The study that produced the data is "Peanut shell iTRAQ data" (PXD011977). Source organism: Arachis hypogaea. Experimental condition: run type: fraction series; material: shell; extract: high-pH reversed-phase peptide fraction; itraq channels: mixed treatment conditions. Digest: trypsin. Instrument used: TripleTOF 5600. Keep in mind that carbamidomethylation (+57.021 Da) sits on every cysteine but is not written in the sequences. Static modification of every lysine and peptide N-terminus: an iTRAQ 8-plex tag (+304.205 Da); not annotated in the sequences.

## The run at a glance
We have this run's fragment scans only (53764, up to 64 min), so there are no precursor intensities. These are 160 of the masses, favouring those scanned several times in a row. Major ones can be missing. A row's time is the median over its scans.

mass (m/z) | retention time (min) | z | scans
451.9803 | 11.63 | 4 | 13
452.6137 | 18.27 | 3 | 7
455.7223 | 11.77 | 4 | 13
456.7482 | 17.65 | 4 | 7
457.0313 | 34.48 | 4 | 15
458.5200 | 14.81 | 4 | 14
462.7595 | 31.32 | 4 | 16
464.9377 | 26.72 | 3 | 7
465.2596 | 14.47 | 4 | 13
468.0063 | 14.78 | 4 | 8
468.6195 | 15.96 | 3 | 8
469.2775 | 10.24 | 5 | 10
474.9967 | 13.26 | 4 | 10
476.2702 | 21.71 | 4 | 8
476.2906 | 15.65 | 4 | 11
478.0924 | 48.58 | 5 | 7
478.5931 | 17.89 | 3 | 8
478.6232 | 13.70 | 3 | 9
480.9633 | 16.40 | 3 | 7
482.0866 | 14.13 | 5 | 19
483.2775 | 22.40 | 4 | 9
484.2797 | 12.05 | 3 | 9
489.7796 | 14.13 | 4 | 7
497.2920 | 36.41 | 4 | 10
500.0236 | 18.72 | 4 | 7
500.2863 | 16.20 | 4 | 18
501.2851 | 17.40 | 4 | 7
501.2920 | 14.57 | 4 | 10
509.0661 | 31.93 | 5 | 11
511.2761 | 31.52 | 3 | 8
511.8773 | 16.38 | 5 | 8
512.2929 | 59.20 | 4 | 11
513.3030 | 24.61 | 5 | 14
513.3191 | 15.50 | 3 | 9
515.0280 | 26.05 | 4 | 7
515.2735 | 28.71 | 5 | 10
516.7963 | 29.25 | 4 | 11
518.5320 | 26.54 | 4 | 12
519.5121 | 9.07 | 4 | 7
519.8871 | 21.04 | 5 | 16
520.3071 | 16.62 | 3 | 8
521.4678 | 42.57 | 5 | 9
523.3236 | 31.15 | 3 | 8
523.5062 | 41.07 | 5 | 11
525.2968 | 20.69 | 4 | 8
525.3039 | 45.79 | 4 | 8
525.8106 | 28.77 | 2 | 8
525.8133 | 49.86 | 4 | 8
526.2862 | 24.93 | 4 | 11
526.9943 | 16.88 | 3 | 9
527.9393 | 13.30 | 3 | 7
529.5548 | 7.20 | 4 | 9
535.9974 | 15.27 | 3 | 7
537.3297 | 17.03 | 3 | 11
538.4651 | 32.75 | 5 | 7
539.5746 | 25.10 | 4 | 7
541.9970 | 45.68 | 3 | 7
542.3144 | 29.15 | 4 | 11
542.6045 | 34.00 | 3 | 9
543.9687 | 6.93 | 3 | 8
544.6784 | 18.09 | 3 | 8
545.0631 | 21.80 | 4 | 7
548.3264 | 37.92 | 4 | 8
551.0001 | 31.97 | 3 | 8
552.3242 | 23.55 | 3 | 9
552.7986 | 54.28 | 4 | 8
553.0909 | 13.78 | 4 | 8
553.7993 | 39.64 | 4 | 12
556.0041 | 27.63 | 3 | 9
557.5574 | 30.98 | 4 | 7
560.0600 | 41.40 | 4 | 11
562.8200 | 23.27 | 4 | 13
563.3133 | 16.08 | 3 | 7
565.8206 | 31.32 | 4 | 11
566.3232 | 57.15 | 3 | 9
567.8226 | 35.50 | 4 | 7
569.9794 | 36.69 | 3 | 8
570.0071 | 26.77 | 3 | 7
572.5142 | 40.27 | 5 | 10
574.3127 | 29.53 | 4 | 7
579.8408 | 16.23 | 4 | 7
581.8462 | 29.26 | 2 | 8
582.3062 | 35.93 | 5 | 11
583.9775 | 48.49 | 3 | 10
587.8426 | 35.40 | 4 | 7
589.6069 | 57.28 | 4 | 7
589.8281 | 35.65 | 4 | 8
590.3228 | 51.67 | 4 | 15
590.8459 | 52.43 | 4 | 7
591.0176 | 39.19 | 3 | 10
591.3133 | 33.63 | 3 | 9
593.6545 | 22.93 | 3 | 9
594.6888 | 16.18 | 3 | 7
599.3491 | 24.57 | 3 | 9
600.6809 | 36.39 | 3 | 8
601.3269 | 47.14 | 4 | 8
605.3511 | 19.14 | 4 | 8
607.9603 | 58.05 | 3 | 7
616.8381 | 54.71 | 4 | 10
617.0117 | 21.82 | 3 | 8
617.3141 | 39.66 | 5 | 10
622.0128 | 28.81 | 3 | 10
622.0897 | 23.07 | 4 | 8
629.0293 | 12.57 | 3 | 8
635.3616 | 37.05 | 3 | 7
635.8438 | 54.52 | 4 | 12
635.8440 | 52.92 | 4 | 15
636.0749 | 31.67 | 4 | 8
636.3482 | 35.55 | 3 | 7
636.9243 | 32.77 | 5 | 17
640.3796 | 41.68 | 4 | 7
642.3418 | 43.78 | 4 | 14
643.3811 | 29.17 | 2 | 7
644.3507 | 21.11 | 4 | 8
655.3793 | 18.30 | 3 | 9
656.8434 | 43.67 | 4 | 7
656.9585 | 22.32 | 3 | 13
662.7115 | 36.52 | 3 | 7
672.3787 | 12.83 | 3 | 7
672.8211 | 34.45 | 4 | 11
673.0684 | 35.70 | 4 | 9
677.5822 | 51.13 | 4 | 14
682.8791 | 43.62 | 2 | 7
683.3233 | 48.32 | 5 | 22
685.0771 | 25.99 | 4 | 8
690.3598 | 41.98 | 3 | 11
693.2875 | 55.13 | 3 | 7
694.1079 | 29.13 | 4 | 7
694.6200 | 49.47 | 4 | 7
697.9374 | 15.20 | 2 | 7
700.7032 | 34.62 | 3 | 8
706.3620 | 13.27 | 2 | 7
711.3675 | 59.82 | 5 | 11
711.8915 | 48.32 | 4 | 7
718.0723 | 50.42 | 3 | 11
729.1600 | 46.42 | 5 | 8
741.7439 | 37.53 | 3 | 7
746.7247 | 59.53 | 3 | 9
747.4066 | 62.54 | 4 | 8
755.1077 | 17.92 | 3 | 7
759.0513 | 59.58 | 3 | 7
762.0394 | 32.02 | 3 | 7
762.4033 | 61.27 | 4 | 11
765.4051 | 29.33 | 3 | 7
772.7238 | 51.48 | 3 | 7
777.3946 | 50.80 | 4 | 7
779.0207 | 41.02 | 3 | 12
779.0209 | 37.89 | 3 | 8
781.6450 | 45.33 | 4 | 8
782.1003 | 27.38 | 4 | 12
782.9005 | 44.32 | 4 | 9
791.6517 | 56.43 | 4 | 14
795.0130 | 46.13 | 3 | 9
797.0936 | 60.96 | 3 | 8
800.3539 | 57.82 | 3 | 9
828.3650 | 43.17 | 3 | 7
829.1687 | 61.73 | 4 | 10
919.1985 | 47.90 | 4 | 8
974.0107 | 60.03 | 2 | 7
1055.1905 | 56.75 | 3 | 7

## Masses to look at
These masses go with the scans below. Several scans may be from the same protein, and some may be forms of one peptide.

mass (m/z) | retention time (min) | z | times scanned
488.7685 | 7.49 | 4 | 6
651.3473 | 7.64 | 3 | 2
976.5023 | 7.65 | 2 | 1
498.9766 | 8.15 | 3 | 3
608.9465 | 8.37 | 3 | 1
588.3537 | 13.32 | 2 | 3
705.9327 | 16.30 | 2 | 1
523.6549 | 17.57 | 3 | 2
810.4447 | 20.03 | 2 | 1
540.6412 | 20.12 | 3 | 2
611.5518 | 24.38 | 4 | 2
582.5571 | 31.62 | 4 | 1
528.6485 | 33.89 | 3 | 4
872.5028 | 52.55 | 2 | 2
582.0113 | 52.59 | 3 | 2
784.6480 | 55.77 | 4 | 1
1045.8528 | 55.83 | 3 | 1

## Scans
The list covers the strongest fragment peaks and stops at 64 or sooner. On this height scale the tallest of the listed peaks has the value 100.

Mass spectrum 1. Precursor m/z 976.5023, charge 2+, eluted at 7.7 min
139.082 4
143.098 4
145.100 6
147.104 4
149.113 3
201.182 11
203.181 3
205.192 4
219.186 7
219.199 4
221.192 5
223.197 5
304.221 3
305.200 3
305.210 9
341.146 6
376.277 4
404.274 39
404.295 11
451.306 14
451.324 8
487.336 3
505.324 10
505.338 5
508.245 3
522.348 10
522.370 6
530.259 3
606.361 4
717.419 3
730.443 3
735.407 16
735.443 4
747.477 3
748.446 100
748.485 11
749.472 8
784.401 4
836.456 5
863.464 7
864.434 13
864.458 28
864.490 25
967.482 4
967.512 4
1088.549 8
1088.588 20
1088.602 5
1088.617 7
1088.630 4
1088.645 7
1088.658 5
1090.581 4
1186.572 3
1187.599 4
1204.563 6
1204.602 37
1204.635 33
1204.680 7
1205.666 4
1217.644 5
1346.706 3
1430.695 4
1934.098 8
Call: VTTEEPQDPEAK
Confidence: near certain
Protein: MBD domain-containing protein (Ahy_A07g037392, A0A445CIM7)
Fragment annotation:
ion	m/z
whole tag	305.210
int(PQD)	341.146
a1	376.277
b1	404.274
y1	451.324
b2	505.324
y2	522.348
b4-H2O	717.419
y4-H2O	730.443
b4	735.407
y4	748.446
y5	863.464
b5	864.458
precursor-H2O 2+	967.512
y7	1088.588
b8-H2O	1186.572
b8	1204.602
y8	1217.644
b10	1430.695

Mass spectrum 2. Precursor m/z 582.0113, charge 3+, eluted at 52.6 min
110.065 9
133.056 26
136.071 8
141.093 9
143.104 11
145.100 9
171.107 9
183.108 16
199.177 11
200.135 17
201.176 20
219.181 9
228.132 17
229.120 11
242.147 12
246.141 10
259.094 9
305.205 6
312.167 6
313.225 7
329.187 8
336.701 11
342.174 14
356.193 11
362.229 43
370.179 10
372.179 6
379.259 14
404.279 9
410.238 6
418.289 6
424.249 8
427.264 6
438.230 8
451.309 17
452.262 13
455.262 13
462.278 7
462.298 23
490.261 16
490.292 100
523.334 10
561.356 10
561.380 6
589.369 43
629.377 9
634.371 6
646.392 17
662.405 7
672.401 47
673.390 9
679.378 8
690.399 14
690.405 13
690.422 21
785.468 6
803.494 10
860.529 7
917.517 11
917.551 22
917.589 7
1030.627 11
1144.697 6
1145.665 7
Call: GQVTIGGINIQLLN
Confidence: near certain
Protein: Tyrosinase copper-binding domain-containing protein (Ahy_B10g101017, A0A444WYG1)
Fragment annotation:
ion	m/z
y2-H2O	228.132
y2-NH3	229.120
y2	246.141
int(NIQ)	356.193
b1	362.229
a2	462.298
b2	490.292
a3	561.356
b3	589.369
b4-H2O	672.401
b4-NH3	673.390
b4	690.405
b5-H2O	785.468
b5	803.494
b6	860.529
b7	917.551
b8	1030.627

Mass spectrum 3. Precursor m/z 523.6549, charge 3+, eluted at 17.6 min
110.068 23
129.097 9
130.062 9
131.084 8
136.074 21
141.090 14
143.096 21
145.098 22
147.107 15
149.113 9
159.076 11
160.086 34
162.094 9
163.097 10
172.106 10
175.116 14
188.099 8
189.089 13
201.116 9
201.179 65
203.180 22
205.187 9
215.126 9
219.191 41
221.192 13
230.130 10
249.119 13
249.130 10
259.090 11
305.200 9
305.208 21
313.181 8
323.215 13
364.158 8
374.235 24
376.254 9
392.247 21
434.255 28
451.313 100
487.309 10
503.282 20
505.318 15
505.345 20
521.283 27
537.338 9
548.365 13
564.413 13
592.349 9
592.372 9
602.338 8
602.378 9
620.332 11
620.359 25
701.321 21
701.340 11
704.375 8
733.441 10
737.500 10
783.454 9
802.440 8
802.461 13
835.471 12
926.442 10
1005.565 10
Call: ESVLSANIK
Confidence: near certain
Protein: Polyadenylate-binding protein (Ahy_A08g037932, A0A445BS64)
Fragment annotation:
ion	m/z
b1	434.255
y1	451.313
b2-H2O	503.282
b2	521.283
y2	564.413
a3	592.372
b3-H2O	602.338
b3	620.359
b4	733.441
b5-H2O	802.461
b7	1005.565

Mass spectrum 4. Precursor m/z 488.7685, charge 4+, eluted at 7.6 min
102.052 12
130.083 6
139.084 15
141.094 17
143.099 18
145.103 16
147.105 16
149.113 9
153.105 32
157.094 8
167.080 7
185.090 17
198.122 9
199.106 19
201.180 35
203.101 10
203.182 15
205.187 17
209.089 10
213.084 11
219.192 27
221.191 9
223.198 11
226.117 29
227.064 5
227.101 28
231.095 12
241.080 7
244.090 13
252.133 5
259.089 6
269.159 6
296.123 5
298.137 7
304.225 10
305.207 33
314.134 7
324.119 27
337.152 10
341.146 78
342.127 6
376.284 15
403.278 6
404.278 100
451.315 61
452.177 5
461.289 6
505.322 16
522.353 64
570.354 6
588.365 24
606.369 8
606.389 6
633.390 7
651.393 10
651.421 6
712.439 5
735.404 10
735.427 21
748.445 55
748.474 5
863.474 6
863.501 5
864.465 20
The same neutral mass as scan 1, in a different charge state and at about the same time. The peaks in common include that scan's b1, b2, b5, y1, y2, y4 and y5.
Call: VTTEEPQDPEAK
Confidence: near certain
Protein: MBD domain-containing protein (Ahy_A07g037392, A0A445CIM7)
Fragment annotation:
ion	m/z
int(PEA)	298.137
int(DPE-H2O)	324.119
int(PQD)	341.146
int(DPE)	342.127
a1	376.284
b1	404.278
y1	451.315
b2	505.322
y2	522.353
b3-H2O	588.365
b3	606.369
y3-H2O	633.390
y3	651.393
b4	735.427
y4	748.445
y5	863.474
b5	864.465

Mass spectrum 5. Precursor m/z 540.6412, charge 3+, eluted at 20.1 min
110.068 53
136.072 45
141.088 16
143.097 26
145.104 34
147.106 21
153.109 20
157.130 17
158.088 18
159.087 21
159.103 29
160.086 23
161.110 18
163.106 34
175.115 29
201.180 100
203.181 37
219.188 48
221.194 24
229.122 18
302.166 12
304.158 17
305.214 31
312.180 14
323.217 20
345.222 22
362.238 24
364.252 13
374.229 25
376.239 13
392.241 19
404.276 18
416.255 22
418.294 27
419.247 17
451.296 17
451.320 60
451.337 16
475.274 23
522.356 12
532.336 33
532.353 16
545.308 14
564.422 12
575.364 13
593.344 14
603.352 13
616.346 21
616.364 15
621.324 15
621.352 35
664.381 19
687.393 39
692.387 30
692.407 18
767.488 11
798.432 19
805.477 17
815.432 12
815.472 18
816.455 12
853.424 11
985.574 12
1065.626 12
Call: STQALQAAEAGIR
Confidence: near certain
Protein: Uncharacterized protein (Ahy_B03g067578, A0A445A764)
Fragment annotation:
ion	m/z
whole tag	305.214
y3	345.222
a1	364.252
b1	392.241
y4	416.255
b2-H2O	475.274
y5	545.308
b3-H2O	603.352
y6	616.346
b3	621.352
b4	692.387
b5	805.477
y8	815.432

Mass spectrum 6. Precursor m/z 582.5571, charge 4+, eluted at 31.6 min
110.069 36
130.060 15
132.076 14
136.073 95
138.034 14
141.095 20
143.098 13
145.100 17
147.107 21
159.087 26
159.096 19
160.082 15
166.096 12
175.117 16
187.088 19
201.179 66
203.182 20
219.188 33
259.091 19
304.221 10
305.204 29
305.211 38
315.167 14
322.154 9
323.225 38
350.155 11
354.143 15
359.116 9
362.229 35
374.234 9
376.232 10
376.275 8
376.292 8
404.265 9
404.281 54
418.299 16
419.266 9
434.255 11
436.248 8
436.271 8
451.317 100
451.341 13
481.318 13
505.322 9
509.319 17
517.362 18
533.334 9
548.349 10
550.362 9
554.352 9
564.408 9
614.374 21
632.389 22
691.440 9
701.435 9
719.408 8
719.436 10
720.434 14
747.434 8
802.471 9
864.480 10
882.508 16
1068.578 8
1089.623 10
Call: VLN[Deamidated]SYWVNEDSTYK
Confidence: near certain
Protein: Ribosomal protein L15 (Ahy_B05g078978, A0A444Z8Q2)
Fragment annotation:
ion	m/z
Y immonium	136.073
whole tag	305.211
int(NED)	359.116
a1	376.292
b1	404.281
y1	451.317
b2	517.362
y2	614.374
b3	632.389
b4	719.436
y4	802.471
b5-H2O	864.480
b6	1068.578

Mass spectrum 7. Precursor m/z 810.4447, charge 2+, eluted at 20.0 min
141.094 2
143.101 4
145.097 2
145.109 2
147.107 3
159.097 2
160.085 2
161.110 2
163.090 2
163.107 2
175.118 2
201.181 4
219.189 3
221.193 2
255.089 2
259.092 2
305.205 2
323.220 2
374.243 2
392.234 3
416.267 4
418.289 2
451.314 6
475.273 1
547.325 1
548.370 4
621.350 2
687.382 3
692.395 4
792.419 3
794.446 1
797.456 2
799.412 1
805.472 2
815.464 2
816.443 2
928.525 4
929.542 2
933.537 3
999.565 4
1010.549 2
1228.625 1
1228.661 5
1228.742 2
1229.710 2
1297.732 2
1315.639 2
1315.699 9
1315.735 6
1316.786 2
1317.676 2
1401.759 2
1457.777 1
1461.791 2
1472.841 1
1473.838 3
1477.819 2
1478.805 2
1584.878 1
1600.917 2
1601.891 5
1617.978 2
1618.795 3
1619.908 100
The same neutral mass as scan 5, in a different charge state and at about the same time. Shared peaks include that scan's b3, b4 and b5.
Call: STQALQAAEAGIR
Confidence: near certain
Protein: Uncharacterized protein (Ahy_B03g067578, A0A445A764)
Fragment annotation:
ion	m/z
y1	175.118
y4	416.267
b2-H2O	475.273
b3	621.350
y7	687.382
b4	692.395
b5	805.472
y9	928.525
b6	933.537
y10	999.565
y12	1228.661
b11-NH3	1315.699
precursor	1619.908

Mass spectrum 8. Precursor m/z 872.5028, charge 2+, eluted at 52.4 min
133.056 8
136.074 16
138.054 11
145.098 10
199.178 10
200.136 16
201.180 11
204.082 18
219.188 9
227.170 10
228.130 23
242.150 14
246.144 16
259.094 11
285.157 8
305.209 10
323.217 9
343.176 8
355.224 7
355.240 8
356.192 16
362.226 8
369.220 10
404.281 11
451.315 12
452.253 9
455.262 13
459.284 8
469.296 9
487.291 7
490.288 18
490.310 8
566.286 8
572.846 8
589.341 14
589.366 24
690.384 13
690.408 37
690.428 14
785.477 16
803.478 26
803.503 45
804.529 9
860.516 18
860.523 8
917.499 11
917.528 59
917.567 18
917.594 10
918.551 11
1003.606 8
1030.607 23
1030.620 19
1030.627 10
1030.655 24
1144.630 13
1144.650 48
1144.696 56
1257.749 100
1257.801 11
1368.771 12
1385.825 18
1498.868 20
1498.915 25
The same neutral mass as scan 2, at another charge and at about the same time. The peaks in common include scan 2's b2, b3, b4, b5, b6, b8 and y2.
Call: GQVTIGGINIQLLN
Confidence: near certain
Protein: Tyrosinase copper-binding domain-containing protein (Ahy_B10g101017, A0A444WYG1)
Fragment annotation:
ion	m/z
int(IQ)	242.150
y2	246.144
int(GIN)	285.157
int(NIQ)	356.192
y4	487.291
b2	490.288
b3	589.366
b4	690.408
b5-H2O	785.477
b5	803.503
b6	860.516
b7	917.528
b8	1030.620
b9	1144.650
b10	1257.749
b11-NH3	1368.771
b11	1385.825
b12	1498.868

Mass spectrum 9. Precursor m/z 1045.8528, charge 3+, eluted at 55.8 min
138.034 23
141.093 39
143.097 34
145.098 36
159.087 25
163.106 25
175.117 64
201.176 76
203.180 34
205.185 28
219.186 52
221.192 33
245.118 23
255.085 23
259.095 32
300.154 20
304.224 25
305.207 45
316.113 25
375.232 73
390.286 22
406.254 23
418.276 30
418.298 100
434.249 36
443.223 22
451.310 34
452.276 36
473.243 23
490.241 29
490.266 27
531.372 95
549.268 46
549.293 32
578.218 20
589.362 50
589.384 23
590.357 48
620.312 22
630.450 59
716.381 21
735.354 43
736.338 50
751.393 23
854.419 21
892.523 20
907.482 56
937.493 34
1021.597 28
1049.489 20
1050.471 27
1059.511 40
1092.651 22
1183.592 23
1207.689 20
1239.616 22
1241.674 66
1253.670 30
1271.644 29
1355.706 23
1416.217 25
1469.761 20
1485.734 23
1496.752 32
Call: ILVFDEADQMLAEDGFKDDSLR
Confidence: very likely
Protein: RNA helicase (Ahy_A02g005555, A0A445E6Z9)
Fragment annotation:
ion	m/z
y1	175.117
int(DEA)	316.113
y3	375.232
b1	418.298
y4-NH3	473.243
y4	490.266
b2	531.372
b3	630.450
b6	1021.597
y16-NH3 2+	1049.489
y8	1241.674
b20-NH3 2+	1416.217
y10	1485.734

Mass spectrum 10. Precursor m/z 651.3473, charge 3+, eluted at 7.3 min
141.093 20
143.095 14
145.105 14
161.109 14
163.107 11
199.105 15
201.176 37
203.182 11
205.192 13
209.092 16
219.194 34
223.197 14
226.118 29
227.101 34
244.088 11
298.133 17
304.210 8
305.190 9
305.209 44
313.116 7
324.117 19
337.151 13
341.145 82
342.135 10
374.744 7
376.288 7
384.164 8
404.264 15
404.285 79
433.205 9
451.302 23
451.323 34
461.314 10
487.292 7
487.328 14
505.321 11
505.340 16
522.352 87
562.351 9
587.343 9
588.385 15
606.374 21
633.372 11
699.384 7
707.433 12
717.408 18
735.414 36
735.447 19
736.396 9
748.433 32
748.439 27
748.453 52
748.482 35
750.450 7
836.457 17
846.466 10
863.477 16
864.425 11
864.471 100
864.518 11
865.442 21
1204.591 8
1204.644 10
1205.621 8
The same neutral mass as scan 4, at another charge and at about the same time. The peaks in common include that scan's b2, b3, b4, b5, y1, y2, y4 and y5.
Call: VTTEEPQDPEAK
Confidence: near certain
Protein: MBD domain-containing protein (Ahy_A07g037392, A0A445CIM7)
Fragment annotation:
ion	m/z
whole tag	305.209
int(PQD)	341.145
a1	376.288
b1	404.285
y1	451.323
b2	505.321
y2	522.352
b3	606.374
b4-H2O	717.408
b4	735.414
y4	748.453
b5-H2O	846.466
y5	863.477
b5	864.471
b8	1204.591

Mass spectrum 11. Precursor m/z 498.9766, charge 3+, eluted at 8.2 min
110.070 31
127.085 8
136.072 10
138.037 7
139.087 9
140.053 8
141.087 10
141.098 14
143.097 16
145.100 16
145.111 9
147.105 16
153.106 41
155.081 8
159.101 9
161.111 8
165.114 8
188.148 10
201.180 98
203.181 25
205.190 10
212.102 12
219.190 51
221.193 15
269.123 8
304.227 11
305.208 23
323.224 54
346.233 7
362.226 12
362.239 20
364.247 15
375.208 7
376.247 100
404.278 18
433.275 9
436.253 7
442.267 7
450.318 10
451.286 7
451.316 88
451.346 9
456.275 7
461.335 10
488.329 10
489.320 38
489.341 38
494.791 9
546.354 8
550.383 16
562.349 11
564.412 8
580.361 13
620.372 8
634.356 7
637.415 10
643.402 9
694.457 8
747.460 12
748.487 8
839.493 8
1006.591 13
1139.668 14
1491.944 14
Call: AIPGGTGSVK
Confidence: near certain
Protein: Branched-chain-amino-acid aminotransferase (Ahy_B05g079749, A0A444ZAT6)
Fragment annotation:
ion	m/z
int(PGG)	212.102
b1	376.247
y1	451.316
a2	461.335
y8-H2O 2+	494.791
y2	550.383
y3	637.415
b4	643.402

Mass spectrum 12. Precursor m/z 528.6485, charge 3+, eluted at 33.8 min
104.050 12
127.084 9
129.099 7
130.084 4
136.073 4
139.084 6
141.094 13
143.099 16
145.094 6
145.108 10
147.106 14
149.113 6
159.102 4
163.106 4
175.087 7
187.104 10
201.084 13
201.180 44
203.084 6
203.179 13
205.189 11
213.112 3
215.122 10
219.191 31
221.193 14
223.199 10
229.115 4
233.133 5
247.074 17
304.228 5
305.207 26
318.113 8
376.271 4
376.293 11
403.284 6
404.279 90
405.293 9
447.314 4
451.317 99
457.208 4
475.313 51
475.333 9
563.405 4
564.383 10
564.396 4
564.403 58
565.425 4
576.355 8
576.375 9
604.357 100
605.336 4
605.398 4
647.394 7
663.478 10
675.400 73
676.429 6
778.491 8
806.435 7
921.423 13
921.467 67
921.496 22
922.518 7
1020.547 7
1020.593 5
Call: VAEAMDVLK
Confidence: near certain
Protein: Polyadenylate-binding protein (Ahy_A08g037932, A0A445BS64)
Fragment annotation:
ion	m/z
M immonium	104.050
int(AM)	203.084
int(MD)	247.074
int(AMD)	318.113
a1	376.293
b1	404.279
y1	451.317
b2	475.313
y2	564.403
a3	576.375
b3	604.357
y3	663.478
b4	675.400
y4	778.491
b5	806.435
b6	921.467
b7	1020.547

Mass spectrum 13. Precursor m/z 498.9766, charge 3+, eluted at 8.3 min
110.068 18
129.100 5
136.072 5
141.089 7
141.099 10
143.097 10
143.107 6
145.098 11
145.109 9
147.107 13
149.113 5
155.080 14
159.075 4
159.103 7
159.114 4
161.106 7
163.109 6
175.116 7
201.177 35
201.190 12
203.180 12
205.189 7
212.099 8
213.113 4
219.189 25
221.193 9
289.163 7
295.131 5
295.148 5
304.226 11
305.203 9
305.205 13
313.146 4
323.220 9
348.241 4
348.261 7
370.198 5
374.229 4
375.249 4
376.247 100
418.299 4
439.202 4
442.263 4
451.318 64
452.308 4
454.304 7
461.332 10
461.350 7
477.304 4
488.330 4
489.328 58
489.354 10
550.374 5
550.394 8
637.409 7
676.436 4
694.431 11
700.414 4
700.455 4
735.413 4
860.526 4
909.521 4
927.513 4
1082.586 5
Same precursor as scan 11 and at about the same time. Shared peaks include that scan's b1, y1, y2 and y3.
Call: AIPGGTGSVK
Confidence: near certain
Protein: Branched-chain-amino-acid aminotransferase (Ahy_B05g079749, A0A444ZAT6)
Fragment annotation:
ion	m/z
int(PG)	155.080
int(GT)	159.075
int(PGG)	212.099
int(PGGT)	313.146
b1	376.247
y1	451.318
a2	461.332
b2	489.328
y2	550.374
y3	637.409
y4-H2O	676.436
y4	694.431
b5	700.414
y7	909.521
b8-H2O	927.513

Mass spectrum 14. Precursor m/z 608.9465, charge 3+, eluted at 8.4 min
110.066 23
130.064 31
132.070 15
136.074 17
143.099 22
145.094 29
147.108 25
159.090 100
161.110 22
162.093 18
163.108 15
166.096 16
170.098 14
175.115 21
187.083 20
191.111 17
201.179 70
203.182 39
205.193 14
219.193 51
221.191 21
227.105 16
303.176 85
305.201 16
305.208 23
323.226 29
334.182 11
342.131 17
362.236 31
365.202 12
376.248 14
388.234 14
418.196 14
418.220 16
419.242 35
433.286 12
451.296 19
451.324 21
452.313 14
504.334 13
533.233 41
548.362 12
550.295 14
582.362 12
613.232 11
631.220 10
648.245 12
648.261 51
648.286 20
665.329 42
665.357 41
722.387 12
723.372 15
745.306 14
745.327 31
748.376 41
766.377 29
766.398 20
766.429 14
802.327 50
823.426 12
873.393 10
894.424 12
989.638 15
Call: GTSDTWAGPN[Deamidated]DDQR
Confidence: near certain
Protein: Uncharacterized protein (Ahy_A03g010635, A0A445DN07)
Fragment annotation:
ion	m/z
W immonium	159.090
y2	303.176
b1	362.236
y4	533.233
y5-NH3	631.220
y5	648.261
b4	665.329
y6	745.306
b5-H2O	748.376
b5	766.398
y7	802.327

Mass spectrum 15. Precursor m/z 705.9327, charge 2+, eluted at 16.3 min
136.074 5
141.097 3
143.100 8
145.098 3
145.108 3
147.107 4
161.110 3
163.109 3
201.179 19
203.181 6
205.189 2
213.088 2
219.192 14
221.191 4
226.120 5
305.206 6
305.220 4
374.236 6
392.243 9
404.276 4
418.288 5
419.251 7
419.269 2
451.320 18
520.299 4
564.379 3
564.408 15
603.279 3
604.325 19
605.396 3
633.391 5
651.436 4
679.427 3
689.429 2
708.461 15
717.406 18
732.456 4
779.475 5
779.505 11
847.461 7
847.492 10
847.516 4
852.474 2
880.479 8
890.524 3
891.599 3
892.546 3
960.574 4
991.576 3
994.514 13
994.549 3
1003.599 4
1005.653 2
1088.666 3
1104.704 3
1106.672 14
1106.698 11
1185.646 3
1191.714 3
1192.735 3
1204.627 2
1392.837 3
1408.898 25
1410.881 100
Call: NTLVDLK
Confidence: near certain
Protein: Mitochondrial outer membrane protein porin (Ahy_B05g079689, A0A444ZAL2)
Fragment annotation:
ion	m/z
b1	419.251
y1	451.320
b2	520.299
y2	564.408
a3	605.396
b3	633.391
y3	679.427
b4	732.456
b5	847.492
y5	891.599
b6	960.574
precursor	1410.881

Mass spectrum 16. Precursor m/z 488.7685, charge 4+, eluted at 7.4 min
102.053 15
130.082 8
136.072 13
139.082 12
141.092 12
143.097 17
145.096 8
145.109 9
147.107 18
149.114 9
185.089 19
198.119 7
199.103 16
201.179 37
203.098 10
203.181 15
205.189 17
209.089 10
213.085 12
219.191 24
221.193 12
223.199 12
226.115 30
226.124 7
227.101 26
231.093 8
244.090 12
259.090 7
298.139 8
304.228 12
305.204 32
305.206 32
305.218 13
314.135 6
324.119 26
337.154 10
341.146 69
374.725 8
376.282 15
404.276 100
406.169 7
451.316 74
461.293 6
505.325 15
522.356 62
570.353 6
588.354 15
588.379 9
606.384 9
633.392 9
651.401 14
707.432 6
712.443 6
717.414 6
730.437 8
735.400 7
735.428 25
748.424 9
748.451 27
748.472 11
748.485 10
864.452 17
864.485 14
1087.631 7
The same precursor as scan 4 and at about the same time. The peaks in common include that scan's b1, b2, b4, b5, y1, y2, y3 and y4.
Call: VTTEEPQDPEAK
Confidence: near certain
Protein: MBD domain-containing protein (Ahy_A07g037392, A0A445CIM7)
Fragment annotation:
ion	m/z
int(PEA)	298.139
int(PQD)	341.146
y4 2+	374.725
a1	376.282
b1	404.276
y1	451.316
b2	505.325
y2	522.356
b3	606.384
y3-H2O	633.392
y3	651.401
b4-H2O	717.414
y4-H2O	730.437
b4	735.428
y4	748.451
b5	864.452

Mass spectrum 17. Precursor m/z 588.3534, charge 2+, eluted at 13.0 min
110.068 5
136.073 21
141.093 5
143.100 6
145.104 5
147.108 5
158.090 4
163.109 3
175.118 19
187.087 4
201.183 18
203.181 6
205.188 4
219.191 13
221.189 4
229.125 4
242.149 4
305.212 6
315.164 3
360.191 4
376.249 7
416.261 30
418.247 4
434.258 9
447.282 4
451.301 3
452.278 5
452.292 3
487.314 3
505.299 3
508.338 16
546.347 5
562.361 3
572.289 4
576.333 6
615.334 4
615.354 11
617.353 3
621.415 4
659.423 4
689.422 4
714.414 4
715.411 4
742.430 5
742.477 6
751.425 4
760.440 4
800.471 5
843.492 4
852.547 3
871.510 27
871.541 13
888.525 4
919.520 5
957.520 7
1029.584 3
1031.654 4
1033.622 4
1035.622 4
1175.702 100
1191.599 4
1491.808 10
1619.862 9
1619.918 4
Call: AAVVDQIR
Confidence: toss-up
Protein: Fe2OG dioxygenase domain-containing protein (Ahy_B01g051964, A0A445ANF3), if the peptide is right
Fragment annotation:
ion	m/z
y1-NH3	158.090
y1	175.118
whole tag	305.212
b1	376.249
y3	416.261
b2	447.282
b3	546.347
b5-H2O	742.430
b5	760.440
y7	800.471
b6	888.525
precursor	1175.702

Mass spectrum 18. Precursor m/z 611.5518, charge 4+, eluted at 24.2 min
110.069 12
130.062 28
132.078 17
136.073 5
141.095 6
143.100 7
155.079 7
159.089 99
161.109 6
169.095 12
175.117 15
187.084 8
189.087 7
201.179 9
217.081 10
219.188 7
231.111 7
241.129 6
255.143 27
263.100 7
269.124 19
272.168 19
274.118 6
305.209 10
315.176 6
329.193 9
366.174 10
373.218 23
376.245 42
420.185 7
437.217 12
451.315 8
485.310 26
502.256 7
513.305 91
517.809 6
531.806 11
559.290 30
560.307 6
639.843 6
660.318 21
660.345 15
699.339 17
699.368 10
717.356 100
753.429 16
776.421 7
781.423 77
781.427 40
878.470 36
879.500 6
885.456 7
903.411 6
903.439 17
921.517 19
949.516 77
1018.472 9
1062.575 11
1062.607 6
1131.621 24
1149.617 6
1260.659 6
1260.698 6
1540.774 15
Call: AHPGNPAISEFDWGTGETPR
Confidence: near certain
Protein: MBD domain-containing protein (Ahy_A07g037392, A0A445CIM7)
Fragment annotation:
ion	m/z
H immonium	110.069
W immonium	159.089
y1	175.117
int(SE-CO)	189.087
int(SE)	217.081
y2-NH3	255.143
int(FD)	263.100
int(PGN)	269.124
y2	272.168
y3	373.218
b1	376.245
int(PGNPA)	437.217
a2	485.310
y4	502.256
b2	513.305
b8 2+	531.806
y5	559.290
b10 2+	639.843
y6	660.318
y7-H2O	699.339
y7	717.356
a5	753.429
b5	781.427
b6	878.470
y8	903.439
a7	921.517
b7	949.516
y9	1018.472
b8	1062.607
b9-H2O	1131.621
b9	1149.617
b10-H2O	1260.659
b12	1540.774

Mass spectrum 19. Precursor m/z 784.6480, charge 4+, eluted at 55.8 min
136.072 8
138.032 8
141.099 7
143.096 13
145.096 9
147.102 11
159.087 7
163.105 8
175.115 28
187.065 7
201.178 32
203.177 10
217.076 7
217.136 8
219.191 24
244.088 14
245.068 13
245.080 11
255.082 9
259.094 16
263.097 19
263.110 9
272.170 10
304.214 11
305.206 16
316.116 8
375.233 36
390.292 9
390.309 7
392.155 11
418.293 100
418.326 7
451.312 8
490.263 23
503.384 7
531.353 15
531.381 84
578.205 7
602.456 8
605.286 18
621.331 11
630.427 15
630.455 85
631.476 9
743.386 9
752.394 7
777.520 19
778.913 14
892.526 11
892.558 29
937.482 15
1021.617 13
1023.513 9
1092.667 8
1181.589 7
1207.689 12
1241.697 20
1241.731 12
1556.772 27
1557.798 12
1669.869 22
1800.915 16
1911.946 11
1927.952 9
The same neutral mass as scan 9, in a different charge state and at about the same time. The peaks in common include scan 9's b1, b2, b3, y3, y4 and y8.
Call: ILVFDEADQMLAEDGFKDDSLR
Confidence: near certain
Protein: RNA helicase (Ahy_A02g005555, A0A445E6Z9)
Fragment annotation:
ion	m/z
int(DEA)	316.116
y3	375.233
a1	390.309
b1	418.293
y4	490.263
a2	503.384
b2	531.381
a3	602.456
y5	605.286
y8 2+	621.331
b3	630.455
y10 2+	743.386
b4	777.520
b5	892.558
y8	1241.697
y11	1556.772
y12	1669.869
y13	1800.915
y14-NH3	1911.946

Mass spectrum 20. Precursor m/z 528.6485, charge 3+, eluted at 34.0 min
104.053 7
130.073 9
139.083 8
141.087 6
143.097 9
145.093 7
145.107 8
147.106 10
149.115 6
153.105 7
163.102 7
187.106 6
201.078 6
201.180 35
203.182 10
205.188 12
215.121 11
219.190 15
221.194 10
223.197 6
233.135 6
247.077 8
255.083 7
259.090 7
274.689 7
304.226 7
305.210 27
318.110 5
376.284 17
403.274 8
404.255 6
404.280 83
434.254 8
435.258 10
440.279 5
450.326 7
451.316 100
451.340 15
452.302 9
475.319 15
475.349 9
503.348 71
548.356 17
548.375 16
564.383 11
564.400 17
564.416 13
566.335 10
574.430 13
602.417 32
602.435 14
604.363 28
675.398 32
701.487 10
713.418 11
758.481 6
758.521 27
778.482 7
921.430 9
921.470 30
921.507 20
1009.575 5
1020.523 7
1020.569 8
Same precursor as scan 12 and at about the same time. The peaks in common include scan 12's b1, b2, b3, b4, b6, y1 and y2.
Call: VAEAMDVLK
Confidence: near certain
Protein: Polyadenylate-binding protein (Ahy_A08g037932, A0A445BS64)
Fragment annotation:
ion	m/z
M immonium	104.053
whole tag	305.210
int(AMD)	318.110
a1	376.284
b1	404.280
y1	451.316
b2	475.319
y2	564.400
b3	604.363
b4	675.398
b6	921.470
b7	1020.523

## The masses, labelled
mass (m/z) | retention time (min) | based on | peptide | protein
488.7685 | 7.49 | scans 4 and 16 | VTTEEPQDPEAK | MBD domain-containing protein (A0A445CIM7)
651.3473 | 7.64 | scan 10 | VTTEEPQDPEAK | MBD domain-containing protein (A0A445CIM7)
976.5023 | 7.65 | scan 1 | VTTEEPQDPEAK | MBD domain-containing protein (A0A445CIM7)
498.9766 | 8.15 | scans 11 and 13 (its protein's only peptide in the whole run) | AIPGGTGSVK | Branched-chain-amino-acid aminotransferase (A0A444ZAT6) (rests on one peptide)
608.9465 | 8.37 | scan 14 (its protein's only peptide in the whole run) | GTSDTWAGPN[Deamidated]DDQR | Uncharacterized protein (A0A445DN07) (rests on one peptide)
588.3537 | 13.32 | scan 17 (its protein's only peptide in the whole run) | AAVVDQIR (only a guess) | Fe2OG dioxygenase domain-containing protein (A0A445ANF3), if the peptide is right (rests on one peptide)
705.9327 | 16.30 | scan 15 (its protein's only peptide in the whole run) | NTLVDLK | Mitochondrial outer membrane protein porin (A0A444ZAL2) (rests on one peptide)
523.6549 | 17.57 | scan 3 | ESVLSANIK | Polyadenylate-binding protein (A0A445BS64)
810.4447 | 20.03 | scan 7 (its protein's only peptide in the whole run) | STQALQAAEAGIR | Uncharacterized protein (A0A445A764) (rests on one peptide)
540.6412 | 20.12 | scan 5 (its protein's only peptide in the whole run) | STQALQAAEAGIR | Uncharacterized protein (A0A445A764) (rests on one peptide)
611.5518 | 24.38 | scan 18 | AHPGNPAISEFDWGTGETPR | MBD domain-containing protein (A0A445CIM7)
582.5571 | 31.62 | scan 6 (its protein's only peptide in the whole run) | VLN[Deamidated]SYWVNEDSTYK | Ribosomal protein L15 (A0A444Z8Q2) (rests on one peptide)
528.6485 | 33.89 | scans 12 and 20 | VAEAMDVLK | Polyadenylate-binding protein (A0A445BS64)
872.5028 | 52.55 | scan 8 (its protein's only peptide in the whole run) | GQVTIGGINIQLLN | Tyrosinase copper-binding domain-containing protein (A0A444WYG1) (rests on one peptide)
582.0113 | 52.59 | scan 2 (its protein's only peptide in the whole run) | GQVTIGGINIQLLN | Tyrosinase copper-binding domain-containing protein (A0A444WYG1) (rests on one peptide)
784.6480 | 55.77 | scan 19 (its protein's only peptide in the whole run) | ILVFDEADQMLAEDGFKDDSLR | RNA helicase (A0A445E6Z9) (rests on one peptide)
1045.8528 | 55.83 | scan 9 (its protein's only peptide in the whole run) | ILVFDEADQMLAEDGFKDDSLR | RNA helicase (A0A445E6Z9) (rests on one peptide)

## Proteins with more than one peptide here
- Scans 1, 4, 10, 16 and 18: 2 peptides of MBD domain-containing protein (Ahy_A07g037392, A0A445CIM7). These scans cover residues 123-142 and 190-201 of its 352 residues.
- Scans 3, 12 and 20: 2 peptides of Polyadenylate-binding protein (Ahy_A08g037932, A0A445BS64). These scans cover residues 198-206 and 607-615 of its 640 residues.